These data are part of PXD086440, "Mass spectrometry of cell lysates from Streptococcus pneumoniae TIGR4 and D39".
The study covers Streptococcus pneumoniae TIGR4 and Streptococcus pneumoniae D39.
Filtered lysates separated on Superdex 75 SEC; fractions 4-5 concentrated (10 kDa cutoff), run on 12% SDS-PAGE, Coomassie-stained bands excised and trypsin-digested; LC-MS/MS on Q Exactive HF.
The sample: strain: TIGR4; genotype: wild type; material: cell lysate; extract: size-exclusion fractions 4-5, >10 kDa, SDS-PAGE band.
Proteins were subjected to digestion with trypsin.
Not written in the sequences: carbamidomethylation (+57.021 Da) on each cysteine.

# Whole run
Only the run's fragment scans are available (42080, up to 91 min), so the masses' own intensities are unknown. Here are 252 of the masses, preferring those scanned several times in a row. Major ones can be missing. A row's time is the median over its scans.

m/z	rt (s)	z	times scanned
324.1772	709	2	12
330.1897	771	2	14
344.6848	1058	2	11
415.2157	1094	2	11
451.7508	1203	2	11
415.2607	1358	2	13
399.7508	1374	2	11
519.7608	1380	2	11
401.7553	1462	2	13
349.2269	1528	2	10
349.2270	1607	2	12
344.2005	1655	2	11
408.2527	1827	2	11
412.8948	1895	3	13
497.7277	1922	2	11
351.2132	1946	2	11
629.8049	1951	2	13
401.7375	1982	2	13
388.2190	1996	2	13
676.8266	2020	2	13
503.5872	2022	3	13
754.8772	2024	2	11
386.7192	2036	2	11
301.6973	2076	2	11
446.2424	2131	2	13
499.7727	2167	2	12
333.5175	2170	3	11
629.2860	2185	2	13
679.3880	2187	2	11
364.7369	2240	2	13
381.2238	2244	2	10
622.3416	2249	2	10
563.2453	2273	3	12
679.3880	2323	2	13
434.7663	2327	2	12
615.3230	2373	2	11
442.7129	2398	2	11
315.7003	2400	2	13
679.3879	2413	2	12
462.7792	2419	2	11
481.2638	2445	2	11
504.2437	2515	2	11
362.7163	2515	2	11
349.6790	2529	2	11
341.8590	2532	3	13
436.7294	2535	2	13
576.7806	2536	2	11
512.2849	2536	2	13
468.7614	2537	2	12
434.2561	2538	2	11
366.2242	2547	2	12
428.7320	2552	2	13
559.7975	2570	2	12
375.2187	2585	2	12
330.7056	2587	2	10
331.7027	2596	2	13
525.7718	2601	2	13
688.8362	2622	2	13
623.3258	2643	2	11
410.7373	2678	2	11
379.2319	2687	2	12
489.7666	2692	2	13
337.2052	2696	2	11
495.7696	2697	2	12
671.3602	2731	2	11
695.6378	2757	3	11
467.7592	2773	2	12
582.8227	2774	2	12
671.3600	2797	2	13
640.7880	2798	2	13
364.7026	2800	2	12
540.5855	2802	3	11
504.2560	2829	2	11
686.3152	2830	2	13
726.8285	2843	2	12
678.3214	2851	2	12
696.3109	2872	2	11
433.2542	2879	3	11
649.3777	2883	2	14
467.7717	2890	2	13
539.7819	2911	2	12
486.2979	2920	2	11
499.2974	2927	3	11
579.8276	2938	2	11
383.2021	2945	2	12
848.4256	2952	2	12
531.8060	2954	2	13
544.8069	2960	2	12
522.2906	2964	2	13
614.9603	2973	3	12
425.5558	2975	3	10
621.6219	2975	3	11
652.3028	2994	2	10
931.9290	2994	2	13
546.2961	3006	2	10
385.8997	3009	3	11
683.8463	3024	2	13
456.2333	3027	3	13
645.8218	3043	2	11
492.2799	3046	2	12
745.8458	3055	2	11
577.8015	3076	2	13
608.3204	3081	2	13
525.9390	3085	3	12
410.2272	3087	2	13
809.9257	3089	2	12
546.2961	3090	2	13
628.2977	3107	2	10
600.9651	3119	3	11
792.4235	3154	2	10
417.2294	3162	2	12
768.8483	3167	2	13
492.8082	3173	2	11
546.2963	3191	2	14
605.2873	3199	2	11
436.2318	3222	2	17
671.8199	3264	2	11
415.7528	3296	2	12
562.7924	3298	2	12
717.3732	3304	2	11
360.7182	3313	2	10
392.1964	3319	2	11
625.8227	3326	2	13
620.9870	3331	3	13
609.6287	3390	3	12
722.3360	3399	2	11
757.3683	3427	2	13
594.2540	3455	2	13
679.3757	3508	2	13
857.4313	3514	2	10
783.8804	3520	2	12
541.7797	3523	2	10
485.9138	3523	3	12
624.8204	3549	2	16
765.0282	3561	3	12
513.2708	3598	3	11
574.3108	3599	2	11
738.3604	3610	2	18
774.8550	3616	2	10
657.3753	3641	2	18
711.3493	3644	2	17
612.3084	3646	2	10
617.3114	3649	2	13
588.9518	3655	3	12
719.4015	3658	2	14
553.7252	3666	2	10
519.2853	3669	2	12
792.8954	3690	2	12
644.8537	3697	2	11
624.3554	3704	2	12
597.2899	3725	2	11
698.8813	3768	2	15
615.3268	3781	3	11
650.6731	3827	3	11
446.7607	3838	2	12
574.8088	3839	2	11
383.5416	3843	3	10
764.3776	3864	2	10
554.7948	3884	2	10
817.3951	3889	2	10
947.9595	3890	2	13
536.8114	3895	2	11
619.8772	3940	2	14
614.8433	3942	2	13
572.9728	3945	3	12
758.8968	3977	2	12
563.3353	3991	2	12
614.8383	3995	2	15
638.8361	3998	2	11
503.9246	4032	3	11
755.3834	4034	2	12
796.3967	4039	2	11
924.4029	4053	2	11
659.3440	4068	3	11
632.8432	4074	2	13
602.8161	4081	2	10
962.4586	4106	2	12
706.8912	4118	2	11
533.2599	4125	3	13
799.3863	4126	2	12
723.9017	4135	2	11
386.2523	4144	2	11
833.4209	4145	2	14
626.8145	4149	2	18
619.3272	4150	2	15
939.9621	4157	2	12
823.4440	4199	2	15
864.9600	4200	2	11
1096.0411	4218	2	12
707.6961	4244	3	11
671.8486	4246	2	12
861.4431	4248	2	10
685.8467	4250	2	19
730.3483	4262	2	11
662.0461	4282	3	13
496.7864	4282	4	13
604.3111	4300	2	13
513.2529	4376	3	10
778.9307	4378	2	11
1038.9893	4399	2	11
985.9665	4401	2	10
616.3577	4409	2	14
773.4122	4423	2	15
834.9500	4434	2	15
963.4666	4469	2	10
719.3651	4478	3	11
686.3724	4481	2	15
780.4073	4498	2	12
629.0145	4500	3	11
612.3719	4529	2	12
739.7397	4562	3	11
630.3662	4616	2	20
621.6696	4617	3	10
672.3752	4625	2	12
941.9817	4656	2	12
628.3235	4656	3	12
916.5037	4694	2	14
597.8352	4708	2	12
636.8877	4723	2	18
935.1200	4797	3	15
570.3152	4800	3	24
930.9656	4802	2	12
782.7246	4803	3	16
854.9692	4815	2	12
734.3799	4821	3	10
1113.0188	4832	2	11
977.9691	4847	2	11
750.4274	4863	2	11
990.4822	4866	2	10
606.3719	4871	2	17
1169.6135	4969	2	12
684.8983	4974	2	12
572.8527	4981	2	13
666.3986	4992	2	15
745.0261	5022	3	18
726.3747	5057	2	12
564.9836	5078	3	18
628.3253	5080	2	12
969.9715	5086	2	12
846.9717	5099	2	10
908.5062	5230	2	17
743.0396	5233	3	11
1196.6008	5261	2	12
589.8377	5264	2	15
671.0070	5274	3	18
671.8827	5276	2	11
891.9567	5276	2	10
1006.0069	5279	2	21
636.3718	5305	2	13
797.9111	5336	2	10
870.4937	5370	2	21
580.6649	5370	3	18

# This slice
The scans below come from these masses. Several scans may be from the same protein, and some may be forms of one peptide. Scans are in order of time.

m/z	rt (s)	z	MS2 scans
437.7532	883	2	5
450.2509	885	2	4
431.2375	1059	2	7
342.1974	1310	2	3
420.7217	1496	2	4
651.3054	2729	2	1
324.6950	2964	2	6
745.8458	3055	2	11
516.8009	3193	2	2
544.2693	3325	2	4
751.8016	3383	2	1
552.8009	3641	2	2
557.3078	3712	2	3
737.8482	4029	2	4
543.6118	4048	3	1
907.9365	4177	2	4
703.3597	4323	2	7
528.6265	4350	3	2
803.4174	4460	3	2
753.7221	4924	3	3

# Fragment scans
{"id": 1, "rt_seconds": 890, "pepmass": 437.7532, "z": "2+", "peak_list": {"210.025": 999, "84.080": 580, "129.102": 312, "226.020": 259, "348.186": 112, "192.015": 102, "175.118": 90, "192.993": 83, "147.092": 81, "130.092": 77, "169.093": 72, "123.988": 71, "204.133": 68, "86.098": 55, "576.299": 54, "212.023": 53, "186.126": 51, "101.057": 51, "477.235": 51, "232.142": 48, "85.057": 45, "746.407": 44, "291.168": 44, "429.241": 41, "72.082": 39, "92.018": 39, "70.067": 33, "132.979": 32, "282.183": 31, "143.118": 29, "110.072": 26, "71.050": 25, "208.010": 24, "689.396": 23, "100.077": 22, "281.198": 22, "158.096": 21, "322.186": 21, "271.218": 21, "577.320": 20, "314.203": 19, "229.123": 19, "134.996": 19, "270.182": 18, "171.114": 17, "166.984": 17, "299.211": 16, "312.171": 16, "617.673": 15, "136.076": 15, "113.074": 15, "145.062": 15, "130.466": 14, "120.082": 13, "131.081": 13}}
Peptide: KGIVEGSGK
Match probability: 0.99
Source protein: Capsular polysaccharide biosynthesis protein Cps4E (cps4E, A0A0H2UNI5)
Ion assignments: [(72.082, "immonium V"), (86.098, "immonium L/I"), (129.102, "y1-H2O"), (186.126, "b2"), (204.133, "y2"), (271.218, "a3"), (281.198, "b3-H2O"), (282.183, "b3-NH3"), (291.168, "y3"), (299.211, "b3"), (348.186, "y4"), (429.241, "parent-NH3++"), (477.235, "y5"), (576.299, "y6"), (689.396, "y7"), (746.407, "y8")]

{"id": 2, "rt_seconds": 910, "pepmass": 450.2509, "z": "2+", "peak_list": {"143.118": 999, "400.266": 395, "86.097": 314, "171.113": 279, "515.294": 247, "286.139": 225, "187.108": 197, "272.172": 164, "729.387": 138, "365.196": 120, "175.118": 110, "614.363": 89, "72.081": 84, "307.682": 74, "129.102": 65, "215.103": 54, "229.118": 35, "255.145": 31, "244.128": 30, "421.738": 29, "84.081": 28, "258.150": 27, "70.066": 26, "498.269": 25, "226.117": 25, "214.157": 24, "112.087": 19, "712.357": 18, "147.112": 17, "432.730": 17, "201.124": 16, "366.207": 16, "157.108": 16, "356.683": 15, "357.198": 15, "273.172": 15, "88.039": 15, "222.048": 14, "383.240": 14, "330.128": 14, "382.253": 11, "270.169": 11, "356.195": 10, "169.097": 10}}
Peptide: GLDVDKPR
Match probability: 0.99
Source protein: Glutamine--fructose-6-phosphate aminotransferase [isomerizing] (glmS, Q97SQ9)
Ion assignments: [(70.066, "immonium P"), (72.081, "immonium V"), (84.081, "immonium K-NH3"), (86.097, "immonium L/I"), (88.039, "immonium D"), (112.087, "immonium R-NH3"), (143.118, "a2"), (157.108, "y1-H2O"), (171.113, "b2"), (175.118, "y1"), (187.108, "internal DV-CO"), (201.124, "internal LD-CO"), (215.103, "internal DV"), (229.118, "internal LD"), (244.128, "internal DK"), (255.145, "y2-NH3"), (258.150, "y4++"), (272.172, "y2"), (286.139, "b3"), (307.682, "y5++"), (330.128, "internal DVD"), (356.195, "y6-H2O++"), (356.683, "y6-NH3++"), (365.196, "y6++"), (382.253, "y3-H2O"), (383.240, "y3-NH3"), (400.266, "y3"), (421.738, "y7++"), (498.269, "y4-NH3"), (515.294, "y4"), (614.363, "y5"), (712.357, "y6-NH3"), (729.387, "y6")]

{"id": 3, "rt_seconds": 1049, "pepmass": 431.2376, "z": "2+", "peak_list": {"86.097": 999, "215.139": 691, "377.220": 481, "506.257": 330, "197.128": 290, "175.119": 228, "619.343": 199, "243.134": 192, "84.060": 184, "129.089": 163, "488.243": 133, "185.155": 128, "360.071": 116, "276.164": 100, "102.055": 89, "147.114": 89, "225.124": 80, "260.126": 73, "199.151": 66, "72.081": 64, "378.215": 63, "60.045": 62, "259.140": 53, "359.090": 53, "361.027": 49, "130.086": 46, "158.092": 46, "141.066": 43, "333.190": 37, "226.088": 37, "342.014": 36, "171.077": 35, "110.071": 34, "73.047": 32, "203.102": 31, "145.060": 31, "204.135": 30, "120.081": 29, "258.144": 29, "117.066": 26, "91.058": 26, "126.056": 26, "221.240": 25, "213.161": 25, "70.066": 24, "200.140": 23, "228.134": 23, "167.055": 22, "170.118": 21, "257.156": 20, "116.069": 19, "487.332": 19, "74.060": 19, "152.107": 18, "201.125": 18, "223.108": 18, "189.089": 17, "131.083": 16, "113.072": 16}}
Peptide: ELLETTR
Match probability: 0.99
Source protein: Glutamine--fructose-6-phosphate aminotransferase [isomerizing] (glmS, Q97SQ9)
Ion assignments: [(74.060, "immonium T"), (86.097, "immonium L/I"), (102.055, "a1"), (158.092, "y1-NH3"), (175.119, "y1"), (203.102, "internal TT"), (215.139, "a2"), (225.124, "b2-H2O"), (243.134, "b2"), (259.140, "y2-NH3"), (276.164, "y2"), (488.243, "y4-H2O"), (506.257, "y4"), (619.343, "y5")]

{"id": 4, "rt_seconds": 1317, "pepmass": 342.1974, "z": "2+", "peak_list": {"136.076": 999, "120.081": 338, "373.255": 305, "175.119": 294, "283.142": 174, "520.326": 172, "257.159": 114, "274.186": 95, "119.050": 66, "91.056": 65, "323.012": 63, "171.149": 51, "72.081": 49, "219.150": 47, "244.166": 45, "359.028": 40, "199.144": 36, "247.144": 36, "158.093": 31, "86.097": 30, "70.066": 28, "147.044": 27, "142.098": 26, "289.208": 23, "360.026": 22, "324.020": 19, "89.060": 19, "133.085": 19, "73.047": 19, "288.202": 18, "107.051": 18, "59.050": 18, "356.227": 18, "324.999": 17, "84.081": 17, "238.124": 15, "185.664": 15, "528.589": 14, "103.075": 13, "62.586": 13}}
Peptide: no reliable match

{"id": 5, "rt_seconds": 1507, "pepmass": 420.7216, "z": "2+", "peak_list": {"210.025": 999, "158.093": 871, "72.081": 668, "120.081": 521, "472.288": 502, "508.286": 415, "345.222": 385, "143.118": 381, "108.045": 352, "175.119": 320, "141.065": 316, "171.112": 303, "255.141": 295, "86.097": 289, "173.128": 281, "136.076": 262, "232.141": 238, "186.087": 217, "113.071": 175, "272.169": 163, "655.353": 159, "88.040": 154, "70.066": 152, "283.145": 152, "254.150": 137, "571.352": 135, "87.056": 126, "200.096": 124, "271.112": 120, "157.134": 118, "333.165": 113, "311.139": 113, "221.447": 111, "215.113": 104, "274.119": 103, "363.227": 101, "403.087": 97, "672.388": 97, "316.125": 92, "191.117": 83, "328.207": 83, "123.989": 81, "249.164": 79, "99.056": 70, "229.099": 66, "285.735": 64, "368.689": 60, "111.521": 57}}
Peptide: NAFYIGR
Match probability: 0.99
Source protein: Glutamine--fructose-6-phosphate aminotransferase [isomerizing] (glmS, Q97SQ9)
Ion assignments: [(86.097, "immonium L/I"), (87.056, "a1"), (120.081, "immonium F"), (136.076, "immonium Y"), (158.093, "a2"), (175.119, "y1"), (186.087, "b2"), (215.113, "y2-NH3"), (232.141, "y2"), (316.125, "b3-NH3"), (345.222, "y3"), (508.286, "y4"), (655.353, "y5")]

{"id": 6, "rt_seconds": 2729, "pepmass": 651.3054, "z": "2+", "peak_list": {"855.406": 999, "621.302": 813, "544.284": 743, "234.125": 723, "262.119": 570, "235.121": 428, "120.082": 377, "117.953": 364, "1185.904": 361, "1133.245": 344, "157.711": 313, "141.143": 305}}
Peptide: NFGQPHPEGYR
Match probability: 0.90
Source protein: Acetyl-coenzyme A carboxylase carboxyl transferase subunit alpha (accA, Q04M48)
Ion assignments: [(120.082, "immonium F"), (234.125, "a2"), (235.121, "internal PH"), (262.119, "b2"), (621.302, "y5"), (855.406, "y7")]

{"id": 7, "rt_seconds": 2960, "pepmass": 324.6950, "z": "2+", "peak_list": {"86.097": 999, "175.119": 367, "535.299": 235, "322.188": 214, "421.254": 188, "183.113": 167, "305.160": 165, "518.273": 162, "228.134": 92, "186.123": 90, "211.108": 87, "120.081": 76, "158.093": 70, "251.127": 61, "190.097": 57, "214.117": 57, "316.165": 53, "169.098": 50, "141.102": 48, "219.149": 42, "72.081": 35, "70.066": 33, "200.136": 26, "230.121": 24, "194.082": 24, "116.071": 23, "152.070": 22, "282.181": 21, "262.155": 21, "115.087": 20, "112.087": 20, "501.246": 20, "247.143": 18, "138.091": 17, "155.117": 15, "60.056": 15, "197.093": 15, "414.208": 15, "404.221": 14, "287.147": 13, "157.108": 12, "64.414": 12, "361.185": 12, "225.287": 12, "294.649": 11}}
Peptide: unidentified

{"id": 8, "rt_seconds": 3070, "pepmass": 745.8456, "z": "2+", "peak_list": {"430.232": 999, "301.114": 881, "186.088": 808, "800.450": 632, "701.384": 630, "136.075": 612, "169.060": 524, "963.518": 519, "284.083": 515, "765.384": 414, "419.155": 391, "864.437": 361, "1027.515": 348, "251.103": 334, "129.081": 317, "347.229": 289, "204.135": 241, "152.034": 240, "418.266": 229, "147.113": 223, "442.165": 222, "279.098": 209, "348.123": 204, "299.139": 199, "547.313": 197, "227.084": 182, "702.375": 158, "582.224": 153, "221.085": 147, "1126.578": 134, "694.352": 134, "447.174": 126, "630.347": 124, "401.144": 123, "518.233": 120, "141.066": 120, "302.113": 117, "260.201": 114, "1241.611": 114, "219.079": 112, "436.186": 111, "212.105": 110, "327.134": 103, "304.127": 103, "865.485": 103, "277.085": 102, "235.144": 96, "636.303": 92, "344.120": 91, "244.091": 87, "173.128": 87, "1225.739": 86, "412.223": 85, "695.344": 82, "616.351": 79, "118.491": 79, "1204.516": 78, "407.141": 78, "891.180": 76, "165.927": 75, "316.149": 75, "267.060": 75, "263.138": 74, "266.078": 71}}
Peptide: GQDYYVAM(ox)EASLK
Match probability: 0.99
Source protein: Glutamine--fructose-6-phosphate aminotransferase [isomerizing] (glmS, Q97SQ9)
Ion assignments: [(136.075, "immonium Y"), (147.113, "y1"), (169.060, "b2-NH3"), (186.088, "b2"), (260.201, "y2"), (284.083, "b3-NH3"), (301.114, "b3"), (347.229, "y3"), (348.123, "internal AM(ox)E"), (418.266, "y4"), (442.165, "internal DYY"), (547.313, "y5"), (630.347, "y6-CH4SO"), (694.352, "y6"), (701.384, "y7-CH4SO"), (765.384, "y7"), (800.450, "y8-CH4SO"), (963.518, "y9-CH4SO"), (1027.515, "y9"), (1126.578, "y10-CH4SO"), (1241.611, "y11-CH4SO")]

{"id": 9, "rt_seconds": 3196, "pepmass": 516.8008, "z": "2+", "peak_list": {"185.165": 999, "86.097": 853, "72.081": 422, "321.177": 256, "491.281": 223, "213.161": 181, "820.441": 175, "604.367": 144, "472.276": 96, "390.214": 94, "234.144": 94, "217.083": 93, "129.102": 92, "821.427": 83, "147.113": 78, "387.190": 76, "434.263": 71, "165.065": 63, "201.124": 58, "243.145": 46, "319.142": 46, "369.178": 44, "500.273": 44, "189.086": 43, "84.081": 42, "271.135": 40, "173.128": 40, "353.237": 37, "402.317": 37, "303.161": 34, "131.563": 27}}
Peptide: VISEIGLSSK
Match probability: 0.99
Source protein: a variant or close relative of Acetyl-coenzyme A carboxylase carboxyl transferase subunit alpha (accA, Q04M48)
Ion assignments: [(72.081, "immonium V"), (84.081, "immonium K-NH3"), (86.097, "immonium L/I"), (129.102, "y1-H2O"), (147.113, "y1"), (173.128, "internal IS-CO"), (185.165, "a2"), (189.086, "internal SE-CO"), (201.124, "internal IS"), (213.161, "b2"), (217.083, "internal SE"), (234.144, "y2"), (321.177, "y3"), (387.190, "internal SEIG"), (434.263, "y4"), (491.281, "y5"), (604.367, "y6"), (820.441, "y8")]

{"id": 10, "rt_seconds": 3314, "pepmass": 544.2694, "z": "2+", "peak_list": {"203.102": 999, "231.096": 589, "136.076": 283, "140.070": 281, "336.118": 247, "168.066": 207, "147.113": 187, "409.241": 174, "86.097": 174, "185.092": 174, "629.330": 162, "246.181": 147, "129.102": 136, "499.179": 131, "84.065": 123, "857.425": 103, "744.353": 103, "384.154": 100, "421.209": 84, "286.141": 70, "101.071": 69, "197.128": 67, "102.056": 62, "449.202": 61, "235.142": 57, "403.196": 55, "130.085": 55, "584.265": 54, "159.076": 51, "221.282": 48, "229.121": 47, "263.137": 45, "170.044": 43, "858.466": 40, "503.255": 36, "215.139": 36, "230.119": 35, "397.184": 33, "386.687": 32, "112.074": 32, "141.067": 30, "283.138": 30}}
Peptide: TELDGYYVK
Match probability: 0.99
Source protein: Capsular polysaccharide biosynthesis protein Cps4E (cps4E, A0A0H2UNI5)
Ion assignments: [(86.097, "immonium L/I"), (102.056, "immonium E"), (129.102, "y1-H2O"), (130.085, "y1-NH3"), (136.076, "immonium Y"), (147.113, "y1"), (203.102, "a2"), (231.096, "b2"), (235.142, "internal YV-CO"), (246.181, "y2"), (263.137, "internal YV"), (286.141, "internal LDG"), (336.118, "internal DGY"), (384.154, "internal GYY"), (409.241, "y3"), (449.202, "internal LDGY"), (499.179, "internal DGYY"), (629.330, "y5"), (744.353, "y6"), (857.425, "y7")]

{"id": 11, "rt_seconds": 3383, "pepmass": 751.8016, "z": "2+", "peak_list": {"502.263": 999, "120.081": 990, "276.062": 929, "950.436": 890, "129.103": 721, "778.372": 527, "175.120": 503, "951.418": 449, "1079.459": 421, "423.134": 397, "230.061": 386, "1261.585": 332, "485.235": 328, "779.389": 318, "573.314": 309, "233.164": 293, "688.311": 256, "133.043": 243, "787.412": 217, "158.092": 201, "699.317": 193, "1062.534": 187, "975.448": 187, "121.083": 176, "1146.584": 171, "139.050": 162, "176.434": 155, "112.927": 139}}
Peptide: unknown

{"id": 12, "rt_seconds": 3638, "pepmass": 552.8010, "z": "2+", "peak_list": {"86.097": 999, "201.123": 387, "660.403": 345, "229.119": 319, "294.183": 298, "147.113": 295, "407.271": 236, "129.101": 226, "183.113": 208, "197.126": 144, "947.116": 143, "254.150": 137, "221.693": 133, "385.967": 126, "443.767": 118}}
Peptide: LDSEGPVIFK
Match probability: 0.99
Source protein: Capsular polysaccharide biosynthesis protein Cps4E (cps4E, A0A0H2UNI5)
Ion assignments: [(86.097, "immonium L/I"), (129.101, "y1-H2O"), (147.113, "y1"), (201.123, "a2"), (229.119, "b2"), (254.150, "internal GPV"), (294.183, "y2"), (407.271, "y3"), (660.403, "y6")]

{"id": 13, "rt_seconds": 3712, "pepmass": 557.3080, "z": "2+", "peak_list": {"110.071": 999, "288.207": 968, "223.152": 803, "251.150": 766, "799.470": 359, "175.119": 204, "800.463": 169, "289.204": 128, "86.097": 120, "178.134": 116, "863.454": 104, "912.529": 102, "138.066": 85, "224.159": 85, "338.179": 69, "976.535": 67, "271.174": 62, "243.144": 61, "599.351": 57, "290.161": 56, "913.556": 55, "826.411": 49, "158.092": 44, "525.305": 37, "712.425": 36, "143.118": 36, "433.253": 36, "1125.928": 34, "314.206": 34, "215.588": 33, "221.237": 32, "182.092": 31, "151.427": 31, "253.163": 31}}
Peptide: HLSLIM(ox)DIR
Match probability: 0.99
Source protein: Capsular polysaccharide biosynthesis protein Cps4E (cps4E, A0A0H2UNI5)
Ion assignments: [(86.097, "immonium L/I"), (110.071, "immonium H"), (158.092, "y1-NH3"), (175.119, "y1"), (223.152, "a2"), (251.150, "b2"), (271.174, "y2-NH3"), (288.207, "y2"), (314.206, "internal LSL"), (338.179, "b3"), (433.253, "b4-H2O"), (525.305, "parent-CH4SO++"), (599.351, "y5-CH4SO"), (799.470, "y7-CH4SO"), (826.411, "b7"), (863.454, "y7"), (976.535, "y8")]

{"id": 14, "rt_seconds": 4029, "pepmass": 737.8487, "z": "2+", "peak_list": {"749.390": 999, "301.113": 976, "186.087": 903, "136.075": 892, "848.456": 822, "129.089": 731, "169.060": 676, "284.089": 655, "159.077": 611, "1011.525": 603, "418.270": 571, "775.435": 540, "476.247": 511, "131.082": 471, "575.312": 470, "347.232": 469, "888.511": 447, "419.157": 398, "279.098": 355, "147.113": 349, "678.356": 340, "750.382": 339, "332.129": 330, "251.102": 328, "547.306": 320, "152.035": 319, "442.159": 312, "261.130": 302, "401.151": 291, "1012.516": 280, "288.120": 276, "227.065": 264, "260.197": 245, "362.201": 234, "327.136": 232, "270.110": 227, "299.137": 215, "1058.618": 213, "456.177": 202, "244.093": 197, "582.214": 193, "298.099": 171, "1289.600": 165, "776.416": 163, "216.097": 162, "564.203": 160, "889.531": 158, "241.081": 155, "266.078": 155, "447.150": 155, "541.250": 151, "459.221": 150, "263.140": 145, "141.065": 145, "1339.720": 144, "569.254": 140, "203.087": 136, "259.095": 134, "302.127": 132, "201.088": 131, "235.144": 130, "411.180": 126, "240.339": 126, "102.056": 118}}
Relative to scan 8, this peptide measures about 15.99 Da lighter. Recurring here: that scan's b2, b3, y1, y2, y3, y4 and y5. Moved by the same mass: that scan's y6 to 678.356, y7 to 749.390, y9 to 1011.525.
Peptide: GQDYYVAMEASLK
Match probability: 0.99
Source protein: Glutamine--fructose-6-phosphate aminotransferase [isomerizing] (glmS, Q97SQ9)
Ion assignments: [(102.056, "immonium E"), (136.075, "immonium Y"), (147.113, "y1"), (169.060, "b2-NH3"), (186.087, "b2"), (201.088, "internal EA"), (203.087, "internal AM"), (216.097, "internal QD-CO"), (235.144, "internal YV-CO"), (244.093, "internal QD"), (251.102, "internal DY-CO"), (260.197, "y2"), (263.140, "internal YV"), (279.098, "internal DY"), (284.089, "b3-NH3"), (299.137, "internal YY-CO"), (301.113, "b3"), (327.136, "internal YY"), (332.129, "internal AME"), (347.232, "y3"), (418.270, "y4"), (442.159, "internal DYY"), (447.150, "b4-NH3"), (547.306, "y5"), (678.356, "y6"), (749.390, "y7"), (848.456, "y8"), (1011.525, "y9"), (1289.600, "y11")]
Probably co-isolated: SAEEGLISIVNTNK, 2+, precursor 737.89. Ions: b2 159.077, b3 288.120, y4 476.247, y5 575.312, y7 775.435, y8 888.511, y10 1058.618

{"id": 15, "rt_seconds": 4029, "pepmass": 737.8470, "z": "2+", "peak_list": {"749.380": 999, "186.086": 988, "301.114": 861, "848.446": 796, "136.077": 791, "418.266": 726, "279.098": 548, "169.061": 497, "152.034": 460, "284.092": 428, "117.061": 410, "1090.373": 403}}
Same precursor as scan 14 and at about the same time. The peaks in common include that scan's b2, b3, y4, y7 and y8.
Peptide: GQDYYVAMEASLK
Match probability: 0.90
Source protein: Glutamine--fructose-6-phosphate aminotransferase [isomerizing] (glmS, Q97SQ9)
Ion assignments: [(136.077, "immonium Y"), (169.061, "b2-NH3"), (186.086, "b2"), (279.098, "internal DY"), (284.092, "b3-NH3"), (301.114, "b3"), (418.266, "y4"), (749.380, "y7"), (848.446, "y8")]

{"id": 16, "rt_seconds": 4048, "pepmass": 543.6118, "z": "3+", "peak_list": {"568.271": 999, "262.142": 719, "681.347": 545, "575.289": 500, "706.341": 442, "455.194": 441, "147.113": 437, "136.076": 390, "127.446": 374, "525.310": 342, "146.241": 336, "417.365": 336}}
Peptide: ITSHELLEMDVVDK
Match probability: 0.90
Source protein: Acetyl-coenzyme A carboxylase carboxyl transferase subunit alpha (accA, Q04M48)
Ion assignments: [(147.113, "y1"), (262.142, "y2"), (568.271, "b5"), (681.347, "b6"), (706.341, "y6")]

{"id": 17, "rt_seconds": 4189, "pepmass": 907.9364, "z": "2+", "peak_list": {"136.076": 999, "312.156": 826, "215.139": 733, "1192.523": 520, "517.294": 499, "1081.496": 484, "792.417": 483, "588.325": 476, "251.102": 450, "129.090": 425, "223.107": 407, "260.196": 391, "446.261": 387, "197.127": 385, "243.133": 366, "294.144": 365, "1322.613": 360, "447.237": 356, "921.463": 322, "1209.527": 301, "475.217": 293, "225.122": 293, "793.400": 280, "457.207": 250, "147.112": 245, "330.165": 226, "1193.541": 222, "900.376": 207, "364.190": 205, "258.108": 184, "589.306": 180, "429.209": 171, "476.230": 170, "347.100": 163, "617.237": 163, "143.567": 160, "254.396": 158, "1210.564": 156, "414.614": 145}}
Peptide: EISYIQCEGFAAGELK
Match probability: 0.99
Source protein: Glutamine--fructose-6-phosphate aminotransferase [isomerizing] (glmS, Q97SQ9)
Ion assignments: [(136.076, "immonium Y"), (147.112, "y1"), (215.139, "a2"), (223.107, "internal SY-CO"), (225.122, "b2-H2O"), (243.133, "b2"), (251.102, "internal SY"), (258.108, "internal AGE"), (260.196, "y2"), (312.156, "b3-H2O"), (330.165, "b3"), (347.100, "internal CEG"), (446.261, "y4"), (475.217, "b4-H2O"), (517.294, "y5"), (588.325, "y6"), (792.417, "y8"), (921.463, "y9"), (1081.496, "y10"), (1192.523, "y11-NH3"), (1209.527, "b10-H2O")]

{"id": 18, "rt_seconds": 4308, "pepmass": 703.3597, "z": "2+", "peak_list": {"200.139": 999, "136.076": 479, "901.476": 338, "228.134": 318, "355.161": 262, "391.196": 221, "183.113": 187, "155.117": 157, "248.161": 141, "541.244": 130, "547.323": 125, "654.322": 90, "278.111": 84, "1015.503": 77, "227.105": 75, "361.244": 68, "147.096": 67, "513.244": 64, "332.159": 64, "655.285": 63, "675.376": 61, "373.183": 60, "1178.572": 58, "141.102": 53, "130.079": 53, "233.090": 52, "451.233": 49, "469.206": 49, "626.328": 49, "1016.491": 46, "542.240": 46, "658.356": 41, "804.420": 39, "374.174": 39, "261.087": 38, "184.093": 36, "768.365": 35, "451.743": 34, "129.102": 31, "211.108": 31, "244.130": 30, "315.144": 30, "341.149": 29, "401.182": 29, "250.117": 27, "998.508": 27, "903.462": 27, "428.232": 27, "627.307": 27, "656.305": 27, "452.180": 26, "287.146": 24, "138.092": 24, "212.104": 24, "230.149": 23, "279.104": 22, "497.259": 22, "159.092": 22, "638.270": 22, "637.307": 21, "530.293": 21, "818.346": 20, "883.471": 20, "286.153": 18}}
Peptide: NLYNPEQWITK
Match probability: 0.99
Source protein: Capsular polysaccharide biosynthesis protein Cps4E (cps4E, A0A0H2UNI5)
Ion assignments: [(129.102, "y1-H2O"), (136.076, "immonium Y"), (159.092, "immonium W"), (200.139, "a2"), (211.108, "b2-NH3"), (212.104, "internal NP"), (228.134, "b2"), (230.149, "y2-H2O"), (248.161, "y2"), (250.117, "internal YN-CO"), (278.111, "internal YN"), (315.144, "internal QW"), (355.161, "internal PEQ"), (361.244, "y3"), (373.183, "b3-H2O"), (374.174, "b3-NH3"), (391.196, "b3"), (469.206, "internal NPEQ"), (530.293, "y4-NH3"), (547.323, "y4"), (654.322, "internal PEQWI"), (658.356, "y5-NH3"), (675.376, "y5"), (804.420, "y6"), (883.471, "y7-H2O"), (901.476, "y7"), (1015.503, "y8"), (1178.572, "y9")]

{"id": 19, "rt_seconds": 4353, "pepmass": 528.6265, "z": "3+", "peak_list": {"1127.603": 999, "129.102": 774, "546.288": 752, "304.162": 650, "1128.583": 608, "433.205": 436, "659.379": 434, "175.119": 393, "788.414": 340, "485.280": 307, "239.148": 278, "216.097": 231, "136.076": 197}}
Peptide: LSQKPLEELLEER
Match probability: 0.99
Source protein: Acetyl-coenzyme A carboxylase carboxyl transferase subunit alpha (accA, Q04M48)
Ion assignments: [(175.119, "y1"), (216.097, "internal SQ"), (304.162, "y2"), (433.205, "y3"), (546.288, "y4"), (659.379, "y5"), (788.414, "y6"), (1127.603, "y9")]

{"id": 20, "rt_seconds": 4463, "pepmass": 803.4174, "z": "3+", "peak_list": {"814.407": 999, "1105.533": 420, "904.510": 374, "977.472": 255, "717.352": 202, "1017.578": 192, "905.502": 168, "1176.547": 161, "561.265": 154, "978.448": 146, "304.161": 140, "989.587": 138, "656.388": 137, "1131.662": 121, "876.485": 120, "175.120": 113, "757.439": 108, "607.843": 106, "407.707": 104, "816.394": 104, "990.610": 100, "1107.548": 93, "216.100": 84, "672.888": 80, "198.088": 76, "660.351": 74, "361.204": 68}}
Peptide: FGRPVVTFINTAGAYPGVGAEER
Match probability: 0.99
Source protein: Acetyl-coenzyme A carboxylase carboxyl transferase subunit alpha (accA, Q04M48)
Ion assignments: [(175.120, "y1"), (198.088, "internal NT-H2O"), (216.100, "internal NT"), (304.161, "y2"), (361.204, "b3"), (407.707, "y8++"), (561.265, "y5"), (607.843, "b11-H2O++"), (656.388, "b6"), (717.352, "y7"), (757.439, "b7"), (814.407, "y8"), (904.510, "b8"), (977.472, "y9"), (1017.578, "b9"), (1105.533, "y11"), (1176.547, "y12")]

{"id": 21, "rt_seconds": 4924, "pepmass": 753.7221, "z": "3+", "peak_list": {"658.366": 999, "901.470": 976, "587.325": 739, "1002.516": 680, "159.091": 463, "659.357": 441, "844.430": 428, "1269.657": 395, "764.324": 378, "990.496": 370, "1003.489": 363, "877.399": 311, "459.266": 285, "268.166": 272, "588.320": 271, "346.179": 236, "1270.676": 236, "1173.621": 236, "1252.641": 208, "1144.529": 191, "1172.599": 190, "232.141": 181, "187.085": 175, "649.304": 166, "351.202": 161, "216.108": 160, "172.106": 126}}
Peptide: DKYGANDILPGLTGWAQINGR
Match probability: 0.99
Source protein: Capsular polysaccharide biosynthesis protein Cps4E (cps4E, A0A0H2UNI5)
Ion assignments: [(159.091, "immonium W"), (232.141, "y2"), (268.166, "internal LPG"), (346.179, "y3"), (459.266, "y4"), (587.325, "y5"), (649.304, "b6"), (658.366, "y6"), (764.324, "b7"), (844.430, "y7"), (877.399, "b8"), (901.470, "y8"), (990.496, "b9"), (1002.516, "y9"), (1172.599, "y11"), (1252.641, "y12-NH3"), (1269.657, "y12")]

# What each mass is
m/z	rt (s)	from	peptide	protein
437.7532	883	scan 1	KGIVEGSGK	cps4E
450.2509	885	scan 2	GLDVDKPR	glmS
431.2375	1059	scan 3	ELLETTR	glmS
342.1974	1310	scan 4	unknown	-
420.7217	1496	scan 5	NAFYIGR	glmS
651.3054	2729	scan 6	NFGQPHPEGYR	accA
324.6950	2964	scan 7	unknown	-
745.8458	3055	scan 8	GQDYYVAM(ox)EASLK	glmS
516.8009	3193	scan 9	VISEIGLSSK	a variant or close relative of accA
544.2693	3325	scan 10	TELDGYYVK	cps4E
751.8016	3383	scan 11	unknown	-
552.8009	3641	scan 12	LDSEGPVIFK	cps4E
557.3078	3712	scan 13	HLSLIM(ox)DIR	cps4E
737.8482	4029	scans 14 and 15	GQDYYVAMEASLK	glmS
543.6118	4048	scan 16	ITSHELLEMDVVDK	accA
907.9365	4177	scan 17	EISYIQCEGFAAGELK	glmS
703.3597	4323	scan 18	NLYNPEQWITK	cps4E
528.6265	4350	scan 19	LSQKPLEELLEER	accA
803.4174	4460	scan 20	FGRPVVTFINTAGAYPGVGAEER	accA
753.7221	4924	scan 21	DKYGANDILPGLTGWAQINGR	cps4E

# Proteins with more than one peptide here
- Scans 1, 10, 12, 13, 18 and 21: 6 peptides of Capsular polysaccharide biosynthesis protein Cps4E (cps4E, A0A0H2UNI5). These scans cover residues 47-56, 87-97, 141-161, 170-187 and 200-208 of its 211 residues.
- Scans 2, 3, 5, 8, 14, 15 and 17: 5 peptides of Glutamine--fructose-6-phosphate aminotransferase [isomerizing] (glmS, Q97SQ9). These scans cover residues 457-483, 486-501 and 586-593 of its 602 residues.
- Scans 6, 9, 16, 19 and 20: 5 peptides of Acetyl-coenzyme A carboxylase carboxyl transferase subunit alpha (accA, Q04M48) or of its close relatives.